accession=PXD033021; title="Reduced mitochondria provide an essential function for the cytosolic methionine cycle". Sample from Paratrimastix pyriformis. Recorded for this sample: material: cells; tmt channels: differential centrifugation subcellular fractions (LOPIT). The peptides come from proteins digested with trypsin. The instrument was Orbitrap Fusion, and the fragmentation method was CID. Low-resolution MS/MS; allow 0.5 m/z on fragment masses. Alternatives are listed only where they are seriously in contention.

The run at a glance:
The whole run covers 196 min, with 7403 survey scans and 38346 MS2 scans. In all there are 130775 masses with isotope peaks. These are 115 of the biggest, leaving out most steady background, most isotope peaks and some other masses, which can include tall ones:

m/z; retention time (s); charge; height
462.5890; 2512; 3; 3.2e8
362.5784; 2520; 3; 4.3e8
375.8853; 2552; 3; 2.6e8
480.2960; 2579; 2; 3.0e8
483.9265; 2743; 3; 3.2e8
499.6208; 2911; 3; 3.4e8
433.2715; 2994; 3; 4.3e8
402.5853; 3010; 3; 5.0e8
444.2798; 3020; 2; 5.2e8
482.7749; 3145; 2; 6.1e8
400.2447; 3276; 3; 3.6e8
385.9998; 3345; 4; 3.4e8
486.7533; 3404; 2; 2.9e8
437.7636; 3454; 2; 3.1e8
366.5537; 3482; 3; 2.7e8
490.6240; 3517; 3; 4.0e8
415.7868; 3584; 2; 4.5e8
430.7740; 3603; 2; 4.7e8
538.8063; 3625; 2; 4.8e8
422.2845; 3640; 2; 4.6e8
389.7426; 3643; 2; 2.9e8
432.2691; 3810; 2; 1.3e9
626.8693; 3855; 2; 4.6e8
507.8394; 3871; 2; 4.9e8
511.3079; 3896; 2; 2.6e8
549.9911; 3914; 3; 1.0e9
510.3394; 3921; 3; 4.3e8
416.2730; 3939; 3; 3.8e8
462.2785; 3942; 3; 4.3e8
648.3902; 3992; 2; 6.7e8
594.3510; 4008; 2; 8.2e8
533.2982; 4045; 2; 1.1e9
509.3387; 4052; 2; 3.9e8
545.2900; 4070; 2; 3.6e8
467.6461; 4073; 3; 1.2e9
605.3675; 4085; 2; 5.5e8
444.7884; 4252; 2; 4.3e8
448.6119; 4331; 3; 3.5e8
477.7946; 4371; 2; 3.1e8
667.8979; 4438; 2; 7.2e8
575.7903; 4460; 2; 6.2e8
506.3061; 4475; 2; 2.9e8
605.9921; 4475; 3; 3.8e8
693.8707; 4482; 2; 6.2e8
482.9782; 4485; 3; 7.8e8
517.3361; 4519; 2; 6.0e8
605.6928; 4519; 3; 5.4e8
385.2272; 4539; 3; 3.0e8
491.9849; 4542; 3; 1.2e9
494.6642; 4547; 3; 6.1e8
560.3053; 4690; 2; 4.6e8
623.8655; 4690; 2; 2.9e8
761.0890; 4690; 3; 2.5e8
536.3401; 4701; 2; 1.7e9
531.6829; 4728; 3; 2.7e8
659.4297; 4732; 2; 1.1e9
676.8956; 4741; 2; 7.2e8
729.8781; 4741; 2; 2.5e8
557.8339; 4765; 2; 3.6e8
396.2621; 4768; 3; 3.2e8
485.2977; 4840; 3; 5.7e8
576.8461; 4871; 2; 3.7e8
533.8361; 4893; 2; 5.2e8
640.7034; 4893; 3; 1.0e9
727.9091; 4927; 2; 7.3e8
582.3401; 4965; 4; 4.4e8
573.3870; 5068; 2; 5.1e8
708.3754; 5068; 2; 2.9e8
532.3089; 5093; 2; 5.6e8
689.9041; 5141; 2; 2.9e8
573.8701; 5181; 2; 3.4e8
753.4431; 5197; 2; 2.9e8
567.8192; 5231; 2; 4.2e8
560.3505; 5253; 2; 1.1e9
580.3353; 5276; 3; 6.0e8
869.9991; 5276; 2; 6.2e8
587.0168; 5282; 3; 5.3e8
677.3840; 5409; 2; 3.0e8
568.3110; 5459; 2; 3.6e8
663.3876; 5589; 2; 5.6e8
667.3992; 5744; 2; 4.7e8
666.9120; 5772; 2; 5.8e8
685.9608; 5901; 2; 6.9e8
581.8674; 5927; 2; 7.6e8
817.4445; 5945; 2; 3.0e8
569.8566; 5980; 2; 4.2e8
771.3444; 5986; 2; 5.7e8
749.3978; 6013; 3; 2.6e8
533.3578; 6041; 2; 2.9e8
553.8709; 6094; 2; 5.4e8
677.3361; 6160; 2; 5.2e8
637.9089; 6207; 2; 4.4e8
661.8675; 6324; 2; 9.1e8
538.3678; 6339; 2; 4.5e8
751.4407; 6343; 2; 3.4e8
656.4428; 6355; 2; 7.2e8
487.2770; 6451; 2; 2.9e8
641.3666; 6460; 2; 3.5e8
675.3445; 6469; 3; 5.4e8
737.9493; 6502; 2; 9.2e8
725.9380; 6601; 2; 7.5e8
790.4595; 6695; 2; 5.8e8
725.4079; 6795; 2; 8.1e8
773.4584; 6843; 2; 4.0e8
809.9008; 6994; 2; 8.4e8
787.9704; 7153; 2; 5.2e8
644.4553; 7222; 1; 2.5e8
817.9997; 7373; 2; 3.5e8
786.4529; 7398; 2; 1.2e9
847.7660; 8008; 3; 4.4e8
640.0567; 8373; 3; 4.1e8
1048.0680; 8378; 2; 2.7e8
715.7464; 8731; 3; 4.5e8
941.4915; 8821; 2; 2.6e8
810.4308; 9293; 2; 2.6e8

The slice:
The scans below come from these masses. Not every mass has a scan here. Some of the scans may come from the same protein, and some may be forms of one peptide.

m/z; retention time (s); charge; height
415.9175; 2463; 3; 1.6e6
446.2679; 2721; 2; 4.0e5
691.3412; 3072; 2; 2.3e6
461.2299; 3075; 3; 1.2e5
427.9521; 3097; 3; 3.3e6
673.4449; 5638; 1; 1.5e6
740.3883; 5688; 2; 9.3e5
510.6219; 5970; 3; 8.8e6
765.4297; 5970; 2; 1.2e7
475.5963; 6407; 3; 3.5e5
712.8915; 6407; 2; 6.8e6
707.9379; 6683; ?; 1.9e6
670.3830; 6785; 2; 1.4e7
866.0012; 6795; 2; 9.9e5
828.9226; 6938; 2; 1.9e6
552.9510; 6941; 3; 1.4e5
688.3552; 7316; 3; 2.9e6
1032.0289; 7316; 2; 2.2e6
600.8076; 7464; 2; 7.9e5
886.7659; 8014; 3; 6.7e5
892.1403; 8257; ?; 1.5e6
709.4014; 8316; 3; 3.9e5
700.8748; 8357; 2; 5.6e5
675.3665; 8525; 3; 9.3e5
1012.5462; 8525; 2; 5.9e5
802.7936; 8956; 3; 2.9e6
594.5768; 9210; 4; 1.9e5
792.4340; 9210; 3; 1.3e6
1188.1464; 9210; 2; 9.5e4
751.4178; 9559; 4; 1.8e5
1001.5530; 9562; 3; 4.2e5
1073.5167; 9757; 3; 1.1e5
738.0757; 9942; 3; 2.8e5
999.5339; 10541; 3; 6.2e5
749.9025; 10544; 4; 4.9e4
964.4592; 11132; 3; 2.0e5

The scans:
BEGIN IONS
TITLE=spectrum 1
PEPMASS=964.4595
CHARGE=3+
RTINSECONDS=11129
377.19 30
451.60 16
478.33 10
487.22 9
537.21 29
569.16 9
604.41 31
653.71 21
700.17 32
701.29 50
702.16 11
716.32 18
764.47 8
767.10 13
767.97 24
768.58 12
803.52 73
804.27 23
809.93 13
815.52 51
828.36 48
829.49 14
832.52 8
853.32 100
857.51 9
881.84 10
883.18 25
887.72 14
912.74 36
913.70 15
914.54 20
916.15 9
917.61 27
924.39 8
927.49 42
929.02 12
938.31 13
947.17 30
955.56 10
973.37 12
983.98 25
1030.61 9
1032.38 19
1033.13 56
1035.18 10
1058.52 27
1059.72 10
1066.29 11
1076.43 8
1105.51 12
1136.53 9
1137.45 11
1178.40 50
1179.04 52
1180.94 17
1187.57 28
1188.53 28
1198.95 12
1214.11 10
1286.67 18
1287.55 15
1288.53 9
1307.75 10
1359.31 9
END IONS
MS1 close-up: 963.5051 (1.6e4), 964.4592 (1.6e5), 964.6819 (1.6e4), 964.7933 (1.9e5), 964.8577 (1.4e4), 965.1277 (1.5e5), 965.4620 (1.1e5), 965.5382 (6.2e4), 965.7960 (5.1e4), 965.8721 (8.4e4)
Rank 1: [TMT6plex]-DDNAAVSAYAVDLAVEMVQYC[Carbamidomethyl]MAR
P(correct): 99%
Also possible: none
Ions assigned: 853.32 = b15^2 | 803.52 = b14^2 | 815.52 = b6 | 1178.40 = b20^2 | 828.36 = y6 | 927.49 = y7 | 700.17 = y5 | 604.41 = b10^2 | 377.19 = y3 | 537.21 = y4 | 1187.57 = y9 | 917.61 = b16^2 | 1058.52 = y8 | 767.97 = b13^2 | 716.32 = b5 | 1286.67 = y10 | 1287.55 = y10 M+1 | 829.49 = y6 M+1 | 955.56 = b8-18 | 1059.72 = y8 M+1 | 1136.53 = b9 | 1359.31 = b23^2

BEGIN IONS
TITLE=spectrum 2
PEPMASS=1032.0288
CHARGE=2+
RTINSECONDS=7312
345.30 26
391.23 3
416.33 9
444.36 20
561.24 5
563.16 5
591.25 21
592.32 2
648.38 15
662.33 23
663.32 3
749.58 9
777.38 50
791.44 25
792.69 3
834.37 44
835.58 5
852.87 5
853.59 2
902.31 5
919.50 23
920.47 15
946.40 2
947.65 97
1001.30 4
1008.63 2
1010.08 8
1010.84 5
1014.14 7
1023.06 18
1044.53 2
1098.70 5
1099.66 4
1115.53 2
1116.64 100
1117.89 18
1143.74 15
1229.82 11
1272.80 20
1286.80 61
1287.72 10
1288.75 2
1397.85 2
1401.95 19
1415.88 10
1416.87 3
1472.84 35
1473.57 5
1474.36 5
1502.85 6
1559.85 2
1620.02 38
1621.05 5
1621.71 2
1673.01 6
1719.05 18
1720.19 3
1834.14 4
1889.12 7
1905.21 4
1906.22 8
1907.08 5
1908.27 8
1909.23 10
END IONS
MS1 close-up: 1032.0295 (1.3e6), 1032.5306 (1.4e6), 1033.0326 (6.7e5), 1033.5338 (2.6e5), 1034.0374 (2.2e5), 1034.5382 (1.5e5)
Rank 1: [TMT6plex]-DVFGEGLPVEETGLSER
P(correct): 99%
Also possible: none
Ions assigned: 1116.64 = y10 | 947.65 = b7 | 1286.80 = y12 | 777.38 = b5 | 834.37 = b6 | 1620.02 = y15 | 1472.84 = y14 | 345.30 = b1 | 791.44 = y7 | 662.33 = y6 | 919.50 = a7 | 591.25 = b3 | 1272.80 = b10 | 444.36 = b2 | 1401.95 = b11 | 1023.06 = prec-18^2 | 1719.05 = y16 | 648.38 = b4 | 1143.74 = b9 | 1229.82 = y11 | 1415.88 = y13 | 1287.72 = y12 M+1 | 749.58 = a5 | 416.33 = a2 | 1889.12 = b16 | 1673.01 = b14 | 1502.85 = b12 | 1621.05 = y15 M+1 | 561.24 = y5 | 1098.70 = y10-18 | 391.23 = y3 | 1720.19 = y16 M+1 | 1416.87 = y13 M+1 | 663.32 = y6 M+1 | 1559.85 = b13 | 592.32 = b3 M+1 | 1044.53 = b8 | 1397.85 = y13-18

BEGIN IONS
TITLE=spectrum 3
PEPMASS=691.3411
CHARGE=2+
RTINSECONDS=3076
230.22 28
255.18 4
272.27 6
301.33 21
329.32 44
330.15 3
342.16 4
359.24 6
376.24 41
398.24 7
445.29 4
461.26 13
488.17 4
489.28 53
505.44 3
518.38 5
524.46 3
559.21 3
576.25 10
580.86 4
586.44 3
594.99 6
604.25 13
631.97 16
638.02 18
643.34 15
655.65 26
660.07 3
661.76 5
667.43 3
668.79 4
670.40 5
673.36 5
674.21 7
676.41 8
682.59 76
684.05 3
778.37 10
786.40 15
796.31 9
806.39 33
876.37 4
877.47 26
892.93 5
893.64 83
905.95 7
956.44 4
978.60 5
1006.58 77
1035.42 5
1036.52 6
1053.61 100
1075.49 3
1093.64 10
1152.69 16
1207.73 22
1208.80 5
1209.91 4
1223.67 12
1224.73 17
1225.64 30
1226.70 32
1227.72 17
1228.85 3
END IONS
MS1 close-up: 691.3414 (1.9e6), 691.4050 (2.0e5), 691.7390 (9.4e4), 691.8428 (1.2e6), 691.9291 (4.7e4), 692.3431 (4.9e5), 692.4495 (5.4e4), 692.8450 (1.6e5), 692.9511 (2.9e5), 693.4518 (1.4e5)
Rank 1: [TMT6plex]-VC[Carbamidomethyl]PGYAESNR
P(correct): 99%
Also possible: none
Ions assigned: 1053.61 = y9 | 893.64 = y8 | 1006.58 = b7 | 682.59 = prec-18^2 | 489.28 = b2 | 329.32 = b1 | 376.24 = y3 | 806.39 = b5 | 877.47 = b6 | 1207.73 = b9 | 301.33 = a1 | 643.34 = b4 | 461.26 = a2 | 576.25 = y5 | 1093.64 = b8 | 778.37 = y7-18 or a5 | 796.31 = y7 | 359.24 = y3-17 | 272.27 = y2-17 | 1036.52 = y9-17 | 1208.80 = b9 M+1 | 1035.42 = y9-18 | 978.60 = a7 | 876.37 = y8-17 | 488.17 = y4-17 | 505.44 = y4 | 559.21 = y5-17 | 1075.49 = b8-18 | 586.44 = b3

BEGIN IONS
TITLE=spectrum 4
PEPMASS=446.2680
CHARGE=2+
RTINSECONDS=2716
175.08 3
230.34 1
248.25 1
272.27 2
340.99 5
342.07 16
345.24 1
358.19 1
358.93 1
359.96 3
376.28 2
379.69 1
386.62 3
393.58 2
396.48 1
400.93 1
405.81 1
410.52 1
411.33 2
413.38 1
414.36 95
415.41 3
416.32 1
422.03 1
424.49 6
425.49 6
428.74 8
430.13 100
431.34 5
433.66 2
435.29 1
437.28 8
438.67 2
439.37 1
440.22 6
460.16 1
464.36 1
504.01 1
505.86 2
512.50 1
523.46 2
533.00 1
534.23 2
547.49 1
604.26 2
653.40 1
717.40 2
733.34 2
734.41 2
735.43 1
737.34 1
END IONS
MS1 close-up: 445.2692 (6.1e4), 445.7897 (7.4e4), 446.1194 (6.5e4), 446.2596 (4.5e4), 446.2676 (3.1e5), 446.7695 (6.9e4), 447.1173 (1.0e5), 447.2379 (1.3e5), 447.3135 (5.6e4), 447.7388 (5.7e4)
Rank 1: unassigned

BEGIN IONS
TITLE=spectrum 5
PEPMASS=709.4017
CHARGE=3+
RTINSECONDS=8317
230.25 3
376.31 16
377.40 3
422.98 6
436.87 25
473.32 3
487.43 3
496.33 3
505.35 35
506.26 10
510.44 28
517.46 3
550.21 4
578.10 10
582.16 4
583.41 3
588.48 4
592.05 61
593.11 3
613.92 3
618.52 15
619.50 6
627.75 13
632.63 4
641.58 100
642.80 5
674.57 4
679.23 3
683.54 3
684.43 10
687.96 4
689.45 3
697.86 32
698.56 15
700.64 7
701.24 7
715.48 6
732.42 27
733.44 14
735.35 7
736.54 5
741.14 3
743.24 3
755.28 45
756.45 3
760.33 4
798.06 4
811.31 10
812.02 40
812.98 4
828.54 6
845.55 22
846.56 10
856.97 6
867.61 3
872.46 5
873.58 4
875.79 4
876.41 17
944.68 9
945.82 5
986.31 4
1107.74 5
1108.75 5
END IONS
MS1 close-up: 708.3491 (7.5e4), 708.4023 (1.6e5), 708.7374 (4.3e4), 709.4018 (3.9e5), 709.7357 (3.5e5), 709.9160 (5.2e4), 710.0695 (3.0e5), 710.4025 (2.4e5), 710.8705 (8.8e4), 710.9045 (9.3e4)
Rank 1: [TMT6plex]-GMLGFHFYVLNLEK[TMT6plex]
P(correct): 99%
Also possible: none
Ions assigned: 641.58 = b9^2 | 592.05 = b8^2 | 755.28 = b11^2 | 505.35 = y2 | 697.86 = b10^2 | 510.44 = b7^2 | 732.42 = y4 | 436.87 = b6^2 | 845.55 = y5 | 876.41 = b13^2 | 376.31 = y1 | 618.52 = y3 | 733.44 = y4 M+1 | 627.75 = y8^2 | 811.31 = b12^2 | 846.56 = y5 M+1 | 506.26 = y2 M+1 | 944.68 = y6 | 735.35 = b5 | 619.50 = y3 M+1 | 828.54 = y5-17 | 715.48 = y4-17 | 945.82 = y6 M+1 | 1107.74 = y7 | 872.46 = b6 | 588.48 = b4 | 487.43 = y2-18 | 377.40 = y1 M+1

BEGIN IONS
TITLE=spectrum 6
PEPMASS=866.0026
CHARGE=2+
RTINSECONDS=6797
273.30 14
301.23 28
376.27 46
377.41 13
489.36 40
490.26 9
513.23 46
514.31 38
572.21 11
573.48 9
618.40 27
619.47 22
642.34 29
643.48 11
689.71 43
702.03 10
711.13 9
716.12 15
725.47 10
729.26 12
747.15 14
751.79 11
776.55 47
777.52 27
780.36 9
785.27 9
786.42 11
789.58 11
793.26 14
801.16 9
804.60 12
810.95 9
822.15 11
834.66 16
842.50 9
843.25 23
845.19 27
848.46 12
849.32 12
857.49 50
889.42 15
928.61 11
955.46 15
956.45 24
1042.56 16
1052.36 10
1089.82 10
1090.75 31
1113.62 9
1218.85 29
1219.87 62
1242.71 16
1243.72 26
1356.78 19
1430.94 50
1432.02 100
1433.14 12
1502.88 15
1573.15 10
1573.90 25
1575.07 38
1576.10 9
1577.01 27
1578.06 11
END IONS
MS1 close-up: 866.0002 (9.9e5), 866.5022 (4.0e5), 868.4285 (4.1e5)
Rank 1: [TMT6plex]-APDESLLSAELK[TMT6plex]
P(correct): 99%
Also possible: none
Ions assigned: 857.49 = prec-18^2 | 1430.94 = y11 | 776.55 = y5 | 376.27 = y1 | 513.23 = b3 | 489.36 = y2 | 642.34 = b4 | 1218.85 = y9 | 301.23 = b1 | 618.40 = y3 | 777.52 = y5 M+1 | 1042.56 = b8 | 1242.71 = b10 | 955.46 = b7 | 889.42 = y6 | 716.12 = y11^2 | 273.30 = a1 | 377.41 = y1 M+1 | 729.26 = b5 | 643.48 = b4 M+1 | 1089.82 = y8 | 842.50 = b6 | 1113.62 = b9 | 490.26 = y2 M+1

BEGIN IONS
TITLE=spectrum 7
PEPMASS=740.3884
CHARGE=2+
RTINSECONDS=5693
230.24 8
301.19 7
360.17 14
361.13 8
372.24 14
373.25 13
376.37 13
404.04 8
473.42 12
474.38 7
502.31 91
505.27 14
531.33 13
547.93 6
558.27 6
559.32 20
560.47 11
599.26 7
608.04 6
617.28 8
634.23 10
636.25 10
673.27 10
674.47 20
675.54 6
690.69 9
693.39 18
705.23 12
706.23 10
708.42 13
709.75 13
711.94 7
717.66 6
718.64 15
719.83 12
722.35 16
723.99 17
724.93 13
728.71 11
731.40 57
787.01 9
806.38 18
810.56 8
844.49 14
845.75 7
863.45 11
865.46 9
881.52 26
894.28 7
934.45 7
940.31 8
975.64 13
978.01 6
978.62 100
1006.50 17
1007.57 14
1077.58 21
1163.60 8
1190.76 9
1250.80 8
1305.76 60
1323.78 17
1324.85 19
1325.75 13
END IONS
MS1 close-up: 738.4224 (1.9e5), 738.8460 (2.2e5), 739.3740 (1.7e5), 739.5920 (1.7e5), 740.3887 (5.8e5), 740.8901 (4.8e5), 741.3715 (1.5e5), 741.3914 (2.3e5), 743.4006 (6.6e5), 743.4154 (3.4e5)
Rank 1: [TMT6plex]-SSTMGLGDVIDR
P(correct): 99%
Also possible: none
Ions assigned: 978.62 = b8 | 502.31 = y4 | 1305.76 = b11 | 731.40 = prec-18^2 | 1077.58 = b9 | 674.47 = y6 | 806.38 = b6 | 693.39 = b5 | 844.49 = y8 | 505.27 = b3 | 975.64 = y9 | 376.37 = a2 | 863.45 = b7 | 636.25 = b4 | 1190.76 = b10 | 1163.60 = y11 | 617.28 = y5 | 599.26 = y5-18

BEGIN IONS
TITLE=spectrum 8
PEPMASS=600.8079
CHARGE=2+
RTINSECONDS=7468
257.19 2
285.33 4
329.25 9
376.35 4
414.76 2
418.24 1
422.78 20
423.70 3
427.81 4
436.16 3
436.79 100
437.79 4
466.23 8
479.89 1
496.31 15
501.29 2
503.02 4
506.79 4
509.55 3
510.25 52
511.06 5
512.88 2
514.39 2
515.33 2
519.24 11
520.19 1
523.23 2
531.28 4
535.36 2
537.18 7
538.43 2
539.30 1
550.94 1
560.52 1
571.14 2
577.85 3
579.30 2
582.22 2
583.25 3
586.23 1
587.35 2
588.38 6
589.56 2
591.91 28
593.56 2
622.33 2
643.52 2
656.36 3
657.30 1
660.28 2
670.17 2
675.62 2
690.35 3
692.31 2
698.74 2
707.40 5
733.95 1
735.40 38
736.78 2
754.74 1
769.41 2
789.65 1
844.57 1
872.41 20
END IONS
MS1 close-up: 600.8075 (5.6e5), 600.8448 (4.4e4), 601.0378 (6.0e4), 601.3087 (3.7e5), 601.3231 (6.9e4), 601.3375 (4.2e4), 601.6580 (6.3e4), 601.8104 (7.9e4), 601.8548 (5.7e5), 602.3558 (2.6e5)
Against scan 5, this peptide measures about 925.58 Da lighter. Recurring here: scan 5's b4, b5, b6, b6^2 and b7^2.
Rank 1: [TMT6plex]-GMLGFHFY
P(correct): 98%
Also possible: none
Ions assigned: 436.79 = b6^2 | 510.25 = b7^2 | 735.40 = b5 | 591.91 = prec-18^2 | 872.41 = b6 | 329.25 = y2 | 466.23 = y3 | 588.38 = b4 | 707.40 = a5 | 531.28 = b3 | 589.56 = b4 M+1

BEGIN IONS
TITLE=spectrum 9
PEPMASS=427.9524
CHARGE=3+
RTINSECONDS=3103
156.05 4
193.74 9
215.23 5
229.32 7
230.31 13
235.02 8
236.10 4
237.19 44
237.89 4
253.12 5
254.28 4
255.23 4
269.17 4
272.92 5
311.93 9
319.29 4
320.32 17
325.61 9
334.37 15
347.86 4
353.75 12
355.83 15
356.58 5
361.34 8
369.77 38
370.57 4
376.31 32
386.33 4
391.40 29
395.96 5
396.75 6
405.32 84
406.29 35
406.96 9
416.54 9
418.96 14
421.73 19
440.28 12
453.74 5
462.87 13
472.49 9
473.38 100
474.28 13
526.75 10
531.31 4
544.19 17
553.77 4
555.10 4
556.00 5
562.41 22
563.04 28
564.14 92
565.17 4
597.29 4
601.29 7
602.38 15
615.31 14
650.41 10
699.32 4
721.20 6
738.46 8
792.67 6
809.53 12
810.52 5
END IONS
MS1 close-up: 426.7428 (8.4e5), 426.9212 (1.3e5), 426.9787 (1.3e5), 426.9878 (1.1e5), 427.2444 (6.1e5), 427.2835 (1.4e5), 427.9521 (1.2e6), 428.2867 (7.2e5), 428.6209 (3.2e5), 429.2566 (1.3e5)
Rank 1: [TMT6plex]-RAPLAAPK[TMT6plex]
P(correct): 99%
Also possible: none
Ions assigned: 473.38 = y2 | 405.32 = b6^2 | 237.19 = y2^2 | 369.77 = b5^2 | 376.31 = y1 | 334.37 = b4^2 | 615.31 = y4 | 474.28 = y2 M+1 | 809.53 = b6 | 650.41 = b4-17 | 193.74 = b1^2 | 738.46 = b5 | 810.52 = b6 M+1 | 386.33 = b1

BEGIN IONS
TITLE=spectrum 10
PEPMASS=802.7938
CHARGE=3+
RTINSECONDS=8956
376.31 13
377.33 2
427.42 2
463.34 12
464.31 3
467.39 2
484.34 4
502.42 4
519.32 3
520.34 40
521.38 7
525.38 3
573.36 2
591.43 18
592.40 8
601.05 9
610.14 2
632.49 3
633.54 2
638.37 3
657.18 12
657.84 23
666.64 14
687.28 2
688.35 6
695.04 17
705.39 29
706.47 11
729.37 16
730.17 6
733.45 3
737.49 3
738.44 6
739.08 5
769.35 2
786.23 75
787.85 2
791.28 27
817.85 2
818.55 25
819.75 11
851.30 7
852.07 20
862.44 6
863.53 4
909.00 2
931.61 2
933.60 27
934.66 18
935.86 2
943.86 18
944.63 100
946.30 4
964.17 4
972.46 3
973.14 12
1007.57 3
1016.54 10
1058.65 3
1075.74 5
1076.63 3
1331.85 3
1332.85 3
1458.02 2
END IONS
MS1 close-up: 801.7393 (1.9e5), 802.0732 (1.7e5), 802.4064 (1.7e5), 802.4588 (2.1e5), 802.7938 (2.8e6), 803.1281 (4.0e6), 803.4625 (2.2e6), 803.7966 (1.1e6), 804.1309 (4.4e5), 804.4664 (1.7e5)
Rank 1: [TMT6plex]-AFALTEAPSTLGSILNAGSK[TMT6plex]
P(correct): 99%
Also possible: none
Ions assigned: 944.63 = y17^2 | 786.23 = b14-18^2 | 520.34 = y3 | 705.39 = y5 | 933.60 = b7 | 818.55 = y6 | 657.84 = b11-18^2 or b11-17^2 | 934.66 = b7 M+1 | 591.43 = y4 | 695.04 = b12^2 | 666.64 = b11^2 | 376.31 = y1 | 463.34 = y2 | 819.75 = y6 M+1 | 706.47 = y5 M+1 | 1016.54 = b19^2 | 601.05 = b10-18^2 | 592.40 = y4 M+1 | 521.38 = y3 M+1 | 862.44 = b6 | 738.44 = b13^2 | 1075.74 = y9 | 863.53 = b6 M+1 | 1331.85 = b11 | 632.49 = b4 | 519.32 = b3 | 464.31 = y2 M+1 | 1332.85 = b11 M+1 | 1076.63 = y9 M+1 | 737.49 = y13^2 | 1058.65 = y9-17 | 733.45 = b5 | 377.33 = y1 M+1 | 931.61 = y7 | 573.36 = y4-18

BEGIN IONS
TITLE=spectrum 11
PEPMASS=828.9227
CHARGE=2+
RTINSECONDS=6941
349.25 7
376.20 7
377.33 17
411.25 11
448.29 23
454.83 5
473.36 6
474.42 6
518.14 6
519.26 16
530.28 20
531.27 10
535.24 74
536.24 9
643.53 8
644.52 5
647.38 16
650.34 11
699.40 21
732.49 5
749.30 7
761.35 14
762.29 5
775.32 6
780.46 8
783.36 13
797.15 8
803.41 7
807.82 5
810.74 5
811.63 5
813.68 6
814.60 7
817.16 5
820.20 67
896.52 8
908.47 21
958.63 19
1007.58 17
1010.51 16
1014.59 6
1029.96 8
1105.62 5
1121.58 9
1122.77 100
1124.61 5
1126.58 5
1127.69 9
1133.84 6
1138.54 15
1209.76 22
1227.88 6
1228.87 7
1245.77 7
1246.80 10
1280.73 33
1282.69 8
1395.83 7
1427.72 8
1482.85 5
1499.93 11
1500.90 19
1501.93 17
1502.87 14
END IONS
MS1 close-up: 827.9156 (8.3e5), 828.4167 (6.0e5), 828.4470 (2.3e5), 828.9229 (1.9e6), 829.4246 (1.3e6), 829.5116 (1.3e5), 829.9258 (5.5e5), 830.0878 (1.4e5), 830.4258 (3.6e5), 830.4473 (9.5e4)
Rank 1: [TMT6plex]-FAAQNFVDC[Carbamidomethyl]LSR
P(correct): 99%
Also possible: none
Ions assigned: 1122.77 = b8 | 535.24 = y4 | 820.20 = prec-18^2 | 1280.73 = y11 | 448.29 = b2 | 1209.76 = y10 | 908.47 = b6 | 1007.58 = b7 | 377.33 = b1 | 1010.51 = y8 | 519.26 = b3 | 647.38 = b4 | 1138.54 = y9 | 761.35 = b5 | 650.34 = y5 | 1121.58 = y9-17 | 536.24 = y4 M+1 | 1282.69 = b9 | 896.52 = y7 | 749.30 = y6 | 349.25 = a1 | 1395.83 = b10 | 762.29 = b5 M+1 | 1482.85 = b11 | 1105.62 = b8-17 | 732.49 = y6-17

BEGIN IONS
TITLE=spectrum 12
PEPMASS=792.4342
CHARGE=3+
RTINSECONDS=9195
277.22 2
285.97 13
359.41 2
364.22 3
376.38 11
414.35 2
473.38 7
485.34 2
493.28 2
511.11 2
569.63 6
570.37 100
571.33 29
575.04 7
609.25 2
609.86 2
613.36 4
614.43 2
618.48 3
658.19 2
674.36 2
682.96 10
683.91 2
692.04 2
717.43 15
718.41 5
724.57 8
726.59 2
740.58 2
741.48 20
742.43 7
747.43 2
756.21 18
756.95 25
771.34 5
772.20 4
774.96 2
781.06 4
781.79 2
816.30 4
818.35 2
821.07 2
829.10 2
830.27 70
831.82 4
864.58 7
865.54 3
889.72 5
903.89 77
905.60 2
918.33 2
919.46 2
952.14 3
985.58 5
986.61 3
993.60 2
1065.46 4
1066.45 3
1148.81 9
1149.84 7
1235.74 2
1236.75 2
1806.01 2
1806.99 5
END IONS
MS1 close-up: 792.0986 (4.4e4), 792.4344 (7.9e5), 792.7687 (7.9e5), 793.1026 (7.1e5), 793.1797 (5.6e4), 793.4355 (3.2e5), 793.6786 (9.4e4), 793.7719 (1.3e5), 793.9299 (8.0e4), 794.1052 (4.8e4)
Rank 1: [TMT6plex]-LAAQQPFYSFEFFPPK[TMT6plex]
P(correct): 99%
Also possible: none
Ions assigned: 570.37 = y3 | 903.89 = b13^2 | 830.27 = b12^2 | 571.33 = y3 M+1 | 741.48 = b5 | 756.21 = b11^2 | 717.43 = y4 | 285.97 = y3^2 | 376.38 = y1 | 682.96 = b10-18^2 | 1148.81 = b8 | 473.38 = y2 | 864.58 = y5 | 575.04 = b8^2 | 1149.84 = b8 M+1 | 742.43 = b5 M+1 | 718.41 = y4 M+1 | 985.58 = b7 | 613.36 = b4 | 865.54 = y5 M+1 | 986.61 = b7 M+1 | 618.48 = b9^2 | 952.14 = b14^2 | 1235.74 = b9 | 821.07 = b12-18^2 | 1806.01 = b13 | 993.60 = y6 | 1236.75 = b9 M+1 | 414.35 = b2 | 485.34 = b3

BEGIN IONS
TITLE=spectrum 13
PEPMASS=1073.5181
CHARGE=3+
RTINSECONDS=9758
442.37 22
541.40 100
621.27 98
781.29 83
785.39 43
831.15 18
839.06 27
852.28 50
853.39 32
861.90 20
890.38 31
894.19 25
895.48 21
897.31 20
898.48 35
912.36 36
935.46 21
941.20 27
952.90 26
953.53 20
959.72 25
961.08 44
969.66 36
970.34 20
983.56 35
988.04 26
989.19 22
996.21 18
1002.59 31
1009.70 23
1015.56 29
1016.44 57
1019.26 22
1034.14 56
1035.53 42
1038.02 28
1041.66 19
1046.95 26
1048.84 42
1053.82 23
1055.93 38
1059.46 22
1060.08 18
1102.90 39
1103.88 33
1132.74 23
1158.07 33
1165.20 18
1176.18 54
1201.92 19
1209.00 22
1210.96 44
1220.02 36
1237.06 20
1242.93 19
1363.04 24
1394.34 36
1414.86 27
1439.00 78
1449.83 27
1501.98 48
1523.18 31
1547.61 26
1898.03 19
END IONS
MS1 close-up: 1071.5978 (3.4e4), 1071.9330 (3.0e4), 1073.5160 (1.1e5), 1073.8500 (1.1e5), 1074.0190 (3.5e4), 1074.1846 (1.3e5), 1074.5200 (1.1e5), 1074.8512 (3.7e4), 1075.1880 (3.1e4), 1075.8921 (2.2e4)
Rank 1: [TMT6plex]-VLVPFLAC[Carbamidomethyl]GDLSGLDSDQSYAC[Carbamidomethyl]PEGYR
P(correct): 99%
Also possible: none
Ions assigned: 541.40 = b3 | 621.27 = y5 | 781.29 = y6 | 852.28 = y7 | 1501.98 = b12 | 785.39 = b5 | 1102.90 = b19^2 | 969.66 = b7 | 1220.02 = b21^2 | 898.48 = b6 | 853.39 = y7 M+1 | 1523.18 = b26^2 | 1015.56 = y8 | 1414.86 = b11 | 1547.61 = y13 | 894.19 = b15^2 | 959.72 = y17^2 | 1059.46 = b18^2 | 442.37 = b2 | 1209.00 = y22-17^2 or y22-18^2 | 831.15 = y14^2

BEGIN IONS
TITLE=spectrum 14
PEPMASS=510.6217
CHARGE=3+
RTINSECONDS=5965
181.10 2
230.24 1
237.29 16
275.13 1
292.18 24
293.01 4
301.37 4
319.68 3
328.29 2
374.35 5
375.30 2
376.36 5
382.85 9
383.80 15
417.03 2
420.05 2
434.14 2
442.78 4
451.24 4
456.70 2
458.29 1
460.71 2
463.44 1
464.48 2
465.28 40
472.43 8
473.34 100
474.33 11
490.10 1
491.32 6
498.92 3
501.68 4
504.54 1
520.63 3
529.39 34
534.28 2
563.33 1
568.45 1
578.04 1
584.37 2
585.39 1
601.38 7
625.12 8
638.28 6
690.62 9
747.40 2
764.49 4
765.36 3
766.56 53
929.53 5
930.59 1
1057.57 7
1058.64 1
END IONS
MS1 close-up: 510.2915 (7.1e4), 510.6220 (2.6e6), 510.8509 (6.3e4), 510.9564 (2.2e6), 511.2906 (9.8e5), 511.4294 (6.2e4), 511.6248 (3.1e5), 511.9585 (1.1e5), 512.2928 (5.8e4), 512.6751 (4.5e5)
Rank 1: [TMT6plex]-FNFQYQPK[TMT6plex]
P(correct): 99%
Also possible: none
Ions assigned: 473.34 = y2 | 766.56 = b4 | 465.28 = b5^2 | 529.39 = b6^2 | 237.29 = y2^2 | 383.80 = b4^2 | 382.85 = y4^2 | 601.38 = y3 | 1057.57 = b6 | 638.28 = b3 | 491.32 = b2 | 929.53 = b5 | 376.36 = y1 | 764.49 = y4 | 301.37 = y3^2 | 584.37 = y3-17 | 930.59 = b5 M+1 | 1058.64 = b6 M+1

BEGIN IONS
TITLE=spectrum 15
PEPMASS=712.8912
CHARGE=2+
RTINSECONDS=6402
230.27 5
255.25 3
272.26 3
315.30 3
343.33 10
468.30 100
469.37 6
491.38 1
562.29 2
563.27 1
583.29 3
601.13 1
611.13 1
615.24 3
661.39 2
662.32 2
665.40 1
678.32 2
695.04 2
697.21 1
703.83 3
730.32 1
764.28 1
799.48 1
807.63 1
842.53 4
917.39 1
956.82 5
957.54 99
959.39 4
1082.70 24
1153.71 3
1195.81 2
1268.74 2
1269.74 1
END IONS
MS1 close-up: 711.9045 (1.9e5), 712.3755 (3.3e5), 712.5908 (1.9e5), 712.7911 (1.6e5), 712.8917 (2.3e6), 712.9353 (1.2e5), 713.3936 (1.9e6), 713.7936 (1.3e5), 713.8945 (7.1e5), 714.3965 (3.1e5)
Rank 1: [TMT6plex]-LPWSEDPVPR
P(correct): 99%
Also possible: none
Ions assigned: 468.30 = y4 | 957.54 = b6 | 1082.70 = y9 | 343.33 = b1 | 469.37 = y4 M+1 | 842.53 = b5 | 255.25 = y2-17 | 315.30 = a1 | 703.83 = prec-18^2 | 272.26 = y2 | 583.29 = y5 | 1153.71 = b8

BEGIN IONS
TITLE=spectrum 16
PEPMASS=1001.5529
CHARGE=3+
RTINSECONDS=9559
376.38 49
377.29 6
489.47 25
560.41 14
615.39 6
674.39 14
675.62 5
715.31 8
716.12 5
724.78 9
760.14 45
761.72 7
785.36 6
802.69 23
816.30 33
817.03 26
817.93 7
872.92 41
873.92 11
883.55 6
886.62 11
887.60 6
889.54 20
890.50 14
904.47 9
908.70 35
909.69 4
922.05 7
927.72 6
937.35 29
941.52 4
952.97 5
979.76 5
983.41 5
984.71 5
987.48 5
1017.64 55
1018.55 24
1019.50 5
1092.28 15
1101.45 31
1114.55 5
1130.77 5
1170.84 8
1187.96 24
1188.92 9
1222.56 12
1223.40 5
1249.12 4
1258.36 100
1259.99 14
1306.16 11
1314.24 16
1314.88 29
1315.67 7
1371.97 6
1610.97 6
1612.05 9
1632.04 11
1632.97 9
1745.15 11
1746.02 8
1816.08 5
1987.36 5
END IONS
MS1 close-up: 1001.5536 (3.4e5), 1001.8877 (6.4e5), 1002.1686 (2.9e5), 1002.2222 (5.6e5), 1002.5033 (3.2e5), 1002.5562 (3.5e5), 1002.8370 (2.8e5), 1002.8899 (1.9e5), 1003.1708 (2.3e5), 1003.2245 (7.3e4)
Rank 1: [TMT6plex]-EGVC[Carbamidomethyl]AASLPTTMAIIAGLQSQNALK[TMT6plex]
P(correct): 99%
Also possible: none
Ions assigned: 1017.64 = y7 or b8 | 376.38 = y1 | 760.14 = b13^2 | 872.92 = b15^2 | 908.70 = b16^2 | 816.30 = b14^2 | 1101.45 = b20^2 | 937.35 = b17^2 | 489.47 = y2 | 1187.96 = y9 | 802.69 = y5 | 889.54 = y6 | 1092.28 = b20-18^2 | 560.41 = y3 | 674.39 = y4 | 890.50 = y6 M+1 | 1222.56 = b22^2 | 1745.15 = b15 | 1632.04 = b14 | 1632.97 = b14 M+1 | 1188.92 = y9 M+1 | 904.47 = b7 | 724.78 = b12^2 | 715.31 = b12-18^2 | 1170.84 = y9-17 | 1746.02 = b15 M+1 | 1371.97 = y11 | 377.29 = y1 M+1 | 1816.08 = b16 | 1130.77 = y8 | 1114.55 = b9

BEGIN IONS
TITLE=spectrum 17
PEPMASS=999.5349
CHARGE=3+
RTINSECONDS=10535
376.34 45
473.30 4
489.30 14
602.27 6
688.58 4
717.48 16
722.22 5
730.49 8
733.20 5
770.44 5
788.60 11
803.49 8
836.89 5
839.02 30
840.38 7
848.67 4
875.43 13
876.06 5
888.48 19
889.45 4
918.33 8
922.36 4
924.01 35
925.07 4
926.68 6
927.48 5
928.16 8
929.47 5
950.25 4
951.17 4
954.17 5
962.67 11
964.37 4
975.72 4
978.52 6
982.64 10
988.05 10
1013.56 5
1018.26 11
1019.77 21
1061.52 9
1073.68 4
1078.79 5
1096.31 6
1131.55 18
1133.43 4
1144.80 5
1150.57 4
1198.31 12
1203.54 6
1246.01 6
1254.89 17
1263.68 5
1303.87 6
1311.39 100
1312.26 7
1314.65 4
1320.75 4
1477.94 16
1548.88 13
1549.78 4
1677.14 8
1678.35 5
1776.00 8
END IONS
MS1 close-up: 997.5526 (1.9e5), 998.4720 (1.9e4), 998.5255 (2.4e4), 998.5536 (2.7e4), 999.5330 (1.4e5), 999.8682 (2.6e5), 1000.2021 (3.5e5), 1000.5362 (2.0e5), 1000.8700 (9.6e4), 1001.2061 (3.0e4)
Rank 1: [TMT6plex]-FDMVDIQNATLAGAVAMGSSADLIK[TMT6plex]
P(correct): 99%
Also possible: none
Ions assigned: 1311.39 = b24^2 | 376.34 = y1 | 924.01 = b16^2 | 839.02 = b14^2 | 1019.77 = y8 | 888.48 = b15^2 | 1131.55 = b21-18^2 | 1254.89 = b23^2 | 717.48 = y4 | 1477.94 = b11 | 489.30 = y2 | 875.43 = y6 | 1548.88 = b12 | 1198.31 = b22^2 | 788.60 = y5 | 1018.26 = b18^2 | 962.67 = y7 | 1061.52 = b19^2 or b7-17 | 803.49 = b13^2 | 1776.00 = b15 | 1096.31 = b20-18^2 | 1303.87 = y11-17 | 1263.68 = b9 | 1078.79 = b7 | 1320.75 = y11 | 1150.57 = y9 | 1549.78 = b12 M+1

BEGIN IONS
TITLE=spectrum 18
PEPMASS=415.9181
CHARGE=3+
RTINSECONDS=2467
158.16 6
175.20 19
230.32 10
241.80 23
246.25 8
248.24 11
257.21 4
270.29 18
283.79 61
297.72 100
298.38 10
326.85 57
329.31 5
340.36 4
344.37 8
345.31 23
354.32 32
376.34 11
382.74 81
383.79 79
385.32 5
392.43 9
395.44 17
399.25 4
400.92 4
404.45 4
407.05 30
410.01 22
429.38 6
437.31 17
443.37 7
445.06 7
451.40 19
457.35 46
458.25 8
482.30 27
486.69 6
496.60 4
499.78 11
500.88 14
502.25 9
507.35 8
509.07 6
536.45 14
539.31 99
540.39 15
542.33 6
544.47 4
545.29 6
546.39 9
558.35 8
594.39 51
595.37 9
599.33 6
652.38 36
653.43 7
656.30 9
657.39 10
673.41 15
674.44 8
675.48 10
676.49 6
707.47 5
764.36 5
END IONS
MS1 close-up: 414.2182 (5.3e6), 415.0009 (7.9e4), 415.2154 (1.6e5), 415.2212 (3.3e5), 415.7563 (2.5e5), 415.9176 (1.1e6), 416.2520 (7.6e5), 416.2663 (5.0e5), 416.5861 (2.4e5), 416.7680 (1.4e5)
Rank 1: [TMT6plex]-NLHLGHVAR
P(correct): 99%
Also possible: none
Ions assigned: 297.72 = b3^2 | 539.31 = y5 | 382.74 = b5^2 | 326.85 = y6^2 | 594.39 = b3 | 457.35 = b2 | 652.38 = y6 | 354.32 = b4^2 | 482.30 = y4 | 241.80 = y4^2 | 345.31 = y3 | 410.01 = prec-18^3 | 451.40 = b6^2 | 175.20 = y1 | 270.29 = y5^2 | 395.44 = y7^2 | 540.39 = y5 M+1 | 536.45 = b8^2 | 500.88 = b7^2 | 595.37 = b3 M+1 | 458.25 = b2 M+1 | 246.25 = y2 | 344.37 = b1 | 653.43 = y6 M+1 | 429.38 = a2 | 158.16 = y1-17 | 707.47 = b4 | 764.36 = b5

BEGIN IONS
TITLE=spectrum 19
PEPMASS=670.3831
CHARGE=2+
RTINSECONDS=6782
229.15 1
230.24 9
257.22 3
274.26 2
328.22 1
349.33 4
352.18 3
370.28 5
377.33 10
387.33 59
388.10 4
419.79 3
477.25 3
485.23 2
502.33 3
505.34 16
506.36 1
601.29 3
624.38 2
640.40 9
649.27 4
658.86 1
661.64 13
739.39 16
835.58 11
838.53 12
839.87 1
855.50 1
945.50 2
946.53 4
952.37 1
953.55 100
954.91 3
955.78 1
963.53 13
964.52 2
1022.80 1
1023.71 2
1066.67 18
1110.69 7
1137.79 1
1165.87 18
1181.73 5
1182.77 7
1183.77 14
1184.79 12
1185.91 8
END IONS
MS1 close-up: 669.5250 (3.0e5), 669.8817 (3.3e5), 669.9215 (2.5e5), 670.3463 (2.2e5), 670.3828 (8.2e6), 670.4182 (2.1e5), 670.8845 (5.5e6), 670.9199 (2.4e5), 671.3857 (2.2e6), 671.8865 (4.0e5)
Rank 1: [TMT6plex]-FQYAVDLVR
P(correct): 99%
Also possible: none
Ions assigned: 953.55 = b6 | 387.33 = y3 | 1066.67 = b7 | 1165.87 = b8 | 739.39 = b4 | 505.34 = b2 | 661.64 = prec-18^2 | 963.53 = y8 | 838.53 = b5 | 835.58 = y7 | 377.33 = b1 | 640.40 = a3 | 370.28 = y3-17 | 946.53 = y8-17 | 349.33 = a1 | 502.33 = y4 | 601.29 = y5 | 257.22 = y2-17 | 964.52 = y8 M+1 | 274.26 = y2 | 506.36 = b2 M+1

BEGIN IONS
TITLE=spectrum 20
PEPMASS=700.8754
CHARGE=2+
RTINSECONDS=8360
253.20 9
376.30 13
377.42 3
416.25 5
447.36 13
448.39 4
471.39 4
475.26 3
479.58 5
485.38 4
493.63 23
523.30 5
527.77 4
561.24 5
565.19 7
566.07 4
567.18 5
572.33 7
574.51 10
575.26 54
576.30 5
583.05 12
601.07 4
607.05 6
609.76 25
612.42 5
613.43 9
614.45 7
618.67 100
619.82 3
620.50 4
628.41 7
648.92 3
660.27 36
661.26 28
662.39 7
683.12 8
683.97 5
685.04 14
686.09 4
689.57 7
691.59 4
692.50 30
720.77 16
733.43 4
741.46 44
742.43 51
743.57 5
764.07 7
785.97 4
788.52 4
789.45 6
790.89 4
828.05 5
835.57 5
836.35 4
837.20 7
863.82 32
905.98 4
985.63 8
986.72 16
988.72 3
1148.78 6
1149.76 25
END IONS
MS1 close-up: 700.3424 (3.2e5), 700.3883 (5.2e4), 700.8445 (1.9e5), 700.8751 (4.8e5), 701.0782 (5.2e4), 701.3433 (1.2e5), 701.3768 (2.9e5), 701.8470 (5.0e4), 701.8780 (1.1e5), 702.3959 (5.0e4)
Against scan 12, the neutral mass is about 974.54 Da lighter. Shared peaks include that scan's b3, b4, b5, b7 and b8.
Rank 1: [TMT6plex]-LAAQQPFYSF
P(correct): 98%
Also possible: none
Ions assigned: 741.46 = b5 | 660.27 = y5 | 613.43 = b4 | 253.20 = y2 | 985.63 = b7 | 1148.78 = b8 | 416.25 = y3 | 788.52 = y6 | 485.38 = b3

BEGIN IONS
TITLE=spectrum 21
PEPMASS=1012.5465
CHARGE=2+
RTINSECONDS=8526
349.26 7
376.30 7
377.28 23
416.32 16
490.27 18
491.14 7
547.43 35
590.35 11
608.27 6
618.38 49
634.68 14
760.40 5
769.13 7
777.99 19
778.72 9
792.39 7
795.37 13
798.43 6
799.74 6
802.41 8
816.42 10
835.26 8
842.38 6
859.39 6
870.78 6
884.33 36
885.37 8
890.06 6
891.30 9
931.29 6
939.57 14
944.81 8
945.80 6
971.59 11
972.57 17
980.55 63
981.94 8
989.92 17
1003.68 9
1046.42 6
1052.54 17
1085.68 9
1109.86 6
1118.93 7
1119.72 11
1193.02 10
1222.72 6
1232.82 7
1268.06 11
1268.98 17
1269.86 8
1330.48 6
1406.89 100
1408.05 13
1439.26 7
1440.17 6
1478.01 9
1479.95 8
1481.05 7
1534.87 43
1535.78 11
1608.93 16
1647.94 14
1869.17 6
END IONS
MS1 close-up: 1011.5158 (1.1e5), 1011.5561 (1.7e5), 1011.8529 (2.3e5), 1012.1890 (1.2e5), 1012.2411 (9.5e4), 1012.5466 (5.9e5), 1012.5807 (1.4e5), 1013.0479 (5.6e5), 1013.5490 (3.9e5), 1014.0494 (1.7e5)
Rank 1: [TMT6plex]-FIGAPSGILFC[Carbamidomethyl]TDVAAR
P(correct): 99%
Also possible: none
Ions assigned: 1406.89 = y13 | 618.38 = b4 | 1534.87 = y15 | 547.43 = b3 | 377.28 = b1 | 490.27 = b2 | 972.57 = b8 | 1052.54 = y9 | 1608.93 = b13 | 416.32 = y4 | 1647.94 = y16 | 939.57 = y8 | 1408.05 = y13 M+1 | 1535.78 = y15 M+1 | 590.35 = a4 | 1478.01 = y14 | 1003.68 = prec-18^2 | 1085.68 = b9 | 802.41 = b6 | 491.14 = b2 M+1 | 349.26 = a1 | 792.39 = y7 | 1232.82 = b10 | 1222.72 = y11

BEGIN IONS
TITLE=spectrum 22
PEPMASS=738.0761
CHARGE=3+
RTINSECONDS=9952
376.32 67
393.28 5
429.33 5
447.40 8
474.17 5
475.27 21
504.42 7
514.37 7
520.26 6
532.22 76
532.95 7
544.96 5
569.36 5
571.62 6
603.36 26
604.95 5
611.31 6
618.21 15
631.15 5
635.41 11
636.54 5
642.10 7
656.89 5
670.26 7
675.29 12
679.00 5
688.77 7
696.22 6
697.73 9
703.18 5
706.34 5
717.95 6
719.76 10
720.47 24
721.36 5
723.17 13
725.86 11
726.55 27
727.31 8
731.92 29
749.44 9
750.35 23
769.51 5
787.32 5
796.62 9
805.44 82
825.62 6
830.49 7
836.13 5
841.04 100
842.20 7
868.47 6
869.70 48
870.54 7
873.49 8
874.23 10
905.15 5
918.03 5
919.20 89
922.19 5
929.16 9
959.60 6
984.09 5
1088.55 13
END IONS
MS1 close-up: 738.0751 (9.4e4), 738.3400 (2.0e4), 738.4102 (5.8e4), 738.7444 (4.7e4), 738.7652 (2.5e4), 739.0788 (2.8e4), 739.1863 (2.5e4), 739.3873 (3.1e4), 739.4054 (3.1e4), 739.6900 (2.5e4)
Rank 1: [TMT6plex]-LMQLDEEFNLFAGVK[TMT6plex]
P(correct): 99%
Also possible: none
Ions assigned: 841.04 = b12^2 | 919.20 = b14^2 | 805.44 = b11^2 | 532.22 = y3 | 376.32 = y1 | 869.70 = b13^2 or y13^2 | 731.92 = b10^2 | 603.36 = y4 | 750.35 = y5 | 475.27 = y2 | 618.21 = b8^2 or y9-18^2 | 1088.55 = b7 | 675.29 = b9^2 | 749.44 = y11^2 | 830.49 = b5 | 474.17 = b2

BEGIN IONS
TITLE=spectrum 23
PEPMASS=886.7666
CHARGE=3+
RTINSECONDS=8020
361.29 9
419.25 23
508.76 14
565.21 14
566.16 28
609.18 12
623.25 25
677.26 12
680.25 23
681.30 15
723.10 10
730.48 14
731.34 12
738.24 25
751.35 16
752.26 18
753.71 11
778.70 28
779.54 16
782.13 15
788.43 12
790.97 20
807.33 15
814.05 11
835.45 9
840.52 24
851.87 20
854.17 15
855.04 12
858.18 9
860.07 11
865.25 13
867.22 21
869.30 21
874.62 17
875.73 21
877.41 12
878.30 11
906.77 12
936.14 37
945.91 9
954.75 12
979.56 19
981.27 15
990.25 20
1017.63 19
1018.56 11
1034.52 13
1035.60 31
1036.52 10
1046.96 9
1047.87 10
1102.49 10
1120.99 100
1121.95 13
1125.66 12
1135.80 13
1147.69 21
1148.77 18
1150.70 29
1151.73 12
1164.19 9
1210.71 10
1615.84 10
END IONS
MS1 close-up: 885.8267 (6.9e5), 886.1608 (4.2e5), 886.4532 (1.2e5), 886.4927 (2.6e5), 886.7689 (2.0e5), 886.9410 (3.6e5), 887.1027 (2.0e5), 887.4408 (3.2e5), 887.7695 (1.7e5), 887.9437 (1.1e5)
Rank 1: [TMT6plex]-SMTQQQTLC[Carbamidomethyl]SEGVDLANFPFR
P(correct): 90%
Also possible: none
Ions assigned: 1120.99 = b18^2 | 566.16 = y4 | 840.52 = b13^2 | 680.25 = y5 | 419.25 = y3 | 1147.69 = b8 | 990.25 = b16^2 | 790.97 = b12^2 | 979.56 = y8 | 1148.77 = b8 M+1 | 751.35 = y6 | 1034.52 = b7 | 788.43 = b5-17 | 677.26 = b4 | 954.75 = b15^2

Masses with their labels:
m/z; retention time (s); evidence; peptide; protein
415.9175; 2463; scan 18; [TMT6plex]-NLHLGHVAR; ATP-dependent RNA helicase (A0ABQ8UGN2)
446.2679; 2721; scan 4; unknown; -
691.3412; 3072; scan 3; [TMT6plex]-VC[Carbamidomethyl]PGYAESNR; Ubiquitin-like modifier-activating enzyme 5 (A0ABQ8ULP4)
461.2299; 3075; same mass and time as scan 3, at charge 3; [TMT6plex]-VC[Carbamidomethyl]PGYAESNR; Ubiquitin-like modifier-activating enzyme 5 (A0ABQ8ULP4)
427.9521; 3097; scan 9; [TMT6plex]-RAPLAAPK[TMT6plex]; ATP-dependent RNA helicase (A0ABQ8UGN2)
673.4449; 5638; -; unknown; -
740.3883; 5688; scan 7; [TMT6plex]-SSTMGLGDVIDR; PPM-type phosphatase domain-containing protein (A0ABQ8UMV2)
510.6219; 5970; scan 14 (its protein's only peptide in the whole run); [TMT6plex]-FNFQYQPK[TMT6plex]; C2 domain-containing protein (A0ABQ8UP78) (rests on one peptide)
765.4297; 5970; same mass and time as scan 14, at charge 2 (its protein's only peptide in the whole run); [TMT6plex]-FNFQYQPK[TMT6plex]; C2 domain-containing protein (A0ABQ8UP78) (rests on one peptide)
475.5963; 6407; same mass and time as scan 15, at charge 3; [TMT6plex]-LPWSEDPVPR; Methylenetetrahydrofolate reductase 1 (A0ABQ8UQQ9)
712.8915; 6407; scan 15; [TMT6plex]-LPWSEDPVPR; Methylenetetrahydrofolate reductase 1 (A0ABQ8UQQ9)
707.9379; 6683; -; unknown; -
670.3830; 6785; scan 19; [TMT6plex]-FQYAVDLVR; Methylenetetrahydrofolate reductase 1 (A0ABQ8UQQ9)
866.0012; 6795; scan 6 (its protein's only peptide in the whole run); [TMT6plex]-APDESLLSAELK[TMT6plex]; Kinesin motor domain (A0ABQ8UN92) (rests on one peptide)
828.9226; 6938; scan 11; [TMT6plex]-FAAQNFVDC[Carbamidomethyl]LSR; PPM-type phosphatase domain-containing protein (A0ABQ8UMV2)
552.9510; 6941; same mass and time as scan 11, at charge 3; [TMT6plex]-FAAQNFVDC[Carbamidomethyl]LSR; PPM-type phosphatase domain-containing protein (A0ABQ8UMV2)
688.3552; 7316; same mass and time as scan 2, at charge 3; [TMT6plex]-DVFGEGLPVEETGLSER; ATP-dependent RNA helicase (A0ABQ8UGN2)
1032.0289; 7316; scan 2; [TMT6plex]-DVFGEGLPVEETGLSER; ATP-dependent RNA helicase (A0ABQ8UGN2)
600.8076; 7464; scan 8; [TMT6plex]-GMLGFHFY; Methylenetetrahydrofolate reductase 1 (A0ABQ8UQQ9)
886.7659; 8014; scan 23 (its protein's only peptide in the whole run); [TMT6plex]-SMTQQQTLC[Carbamidomethyl]SEGVDLANFPFR; Cilia- and flagella-associated protein 299 (A0ABQ8UVF4) (rests on one peptide)
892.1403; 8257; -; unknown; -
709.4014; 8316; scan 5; [TMT6plex]-GMLGFHFYVLNLEK[TMT6plex]; Methylenetetrahydrofolate reductase 1 (A0ABQ8UQQ9)
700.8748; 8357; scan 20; [TMT6plex]-LAAQQPFYSF; Methylenetetrahydrofolate reductase 1 (A0ABQ8UQQ9)
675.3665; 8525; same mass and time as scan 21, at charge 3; [TMT6plex]-FIGAPSGILFC[Carbamidomethyl]TDVAAR; ATP-dependent RNA helicase (A0ABQ8UGN2)
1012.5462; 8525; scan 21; [TMT6plex]-FIGAPSGILFC[Carbamidomethyl]TDVAAR; ATP-dependent RNA helicase (A0ABQ8UGN2)
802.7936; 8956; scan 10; [TMT6plex]-AFALTEAPSTLGSILNAGSK[TMT6plex]; ATP-dependent RNA helicase (A0ABQ8UGN2)
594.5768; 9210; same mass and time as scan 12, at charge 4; [TMT6plex]-LAAQQPFYSFEFFPPK[TMT6plex]; Methylenetetrahydrofolate reductase 1 (A0ABQ8UQQ9)
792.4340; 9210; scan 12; [TMT6plex]-LAAQQPFYSFEFFPPK[TMT6plex]; Methylenetetrahydrofolate reductase 1 (A0ABQ8UQQ9)
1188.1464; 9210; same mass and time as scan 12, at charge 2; [TMT6plex]-LAAQQPFYSFEFFPPK[TMT6plex]; Methylenetetrahydrofolate reductase 1 (A0ABQ8UQQ9)
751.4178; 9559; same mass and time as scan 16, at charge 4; [TMT6plex]-EGVC[Carbamidomethyl]AASLPTTMAIIAGLQSQNALK[TMT6plex]; Ubiquitin-like modifier-activating enzyme 5 (A0ABQ8ULP4)
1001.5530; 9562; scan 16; [TMT6plex]-EGVC[Carbamidomethyl]AASLPTTMAIIAGLQSQNALK[TMT6plex]; Ubiquitin-like modifier-activating enzyme 5 (A0ABQ8ULP4)
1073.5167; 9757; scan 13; [TMT6plex]-VLVPFLAC[Carbamidomethyl]GDLSGLDSDQSYAC[Carbamidomethyl]PEGYR; Putative tRNA (cytidine(32)/guanosine(34)-2'-O)-methyltransferase (A0ABQ8UR94)
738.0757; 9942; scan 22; [TMT6plex]-LMQLDEEFNLFAGVK[TMT6plex]; Putative tRNA (cytidine(32)/guanosine(34)-2'-O)-methyltransferase (A0ABQ8UR94)
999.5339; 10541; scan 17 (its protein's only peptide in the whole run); [TMT6plex]-FDMVDIQNATLAGAVAMGSSADLIK[TMT6plex]; Ammonium transporter Rh type B (A0ABQ8UUN7) (rests on one peptide)
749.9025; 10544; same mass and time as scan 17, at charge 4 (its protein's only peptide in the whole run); [TMT6plex]-FDMVDIQNATLAGAVAMGSSADLIK[TMT6plex]; Ammonium transporter Rh type B (A0ABQ8UUN7) (rests on one peptide)
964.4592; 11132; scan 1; [TMT6plex]-DDNAAVSAYAVDLAVEMVQYC[Carbamidomethyl]MAR; Methylenetetrahydrofolate reductase 1 (A0ABQ8UQQ9)

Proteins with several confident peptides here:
- Scans 1, 5, 8, 12, 15, 19 and 20: 7 peptides of Methylenetetrahydrofolate reductase 1 (PAPYR_5097, A0ABQ8UQQ9). These scans cover residues 12-27, 129-137, 246-283 and 380-389 of its 566 residues.
- Scans 2, 9, 10, 18 and 21: 5 peptides of ATP-dependent RNA helicase (PAPYR_5797, A0ABQ8UGN2). These scans cover residues 265-281, 616-623, 675-691 and 823-851 of its 928 residues.
- Scans 3 and 16: 2 peptides of Ubiquitin-like modifier-activating enzyme 5 (PAPYR_6723, A0ABQ8ULP4). These scans cover residues 2595-2619 and 2740-2749 of its 2786 residues.
- Scans 7 and 11: 2 peptides of PPM-type phosphatase domain-containing protein (PAPYR_5329, A0ABQ8UMV2). These scans cover residues 172-183 and 191-202 of its 625 residues.
- Scans 13 and 22: 2 peptides of Putative tRNA (cytidine(32)/guanosine(34)-2'-O)-methyltransferase (PAPYR_2419, A0ABQ8UR94). These scans cover residues 29-43 and 231-257 of its 295 residues.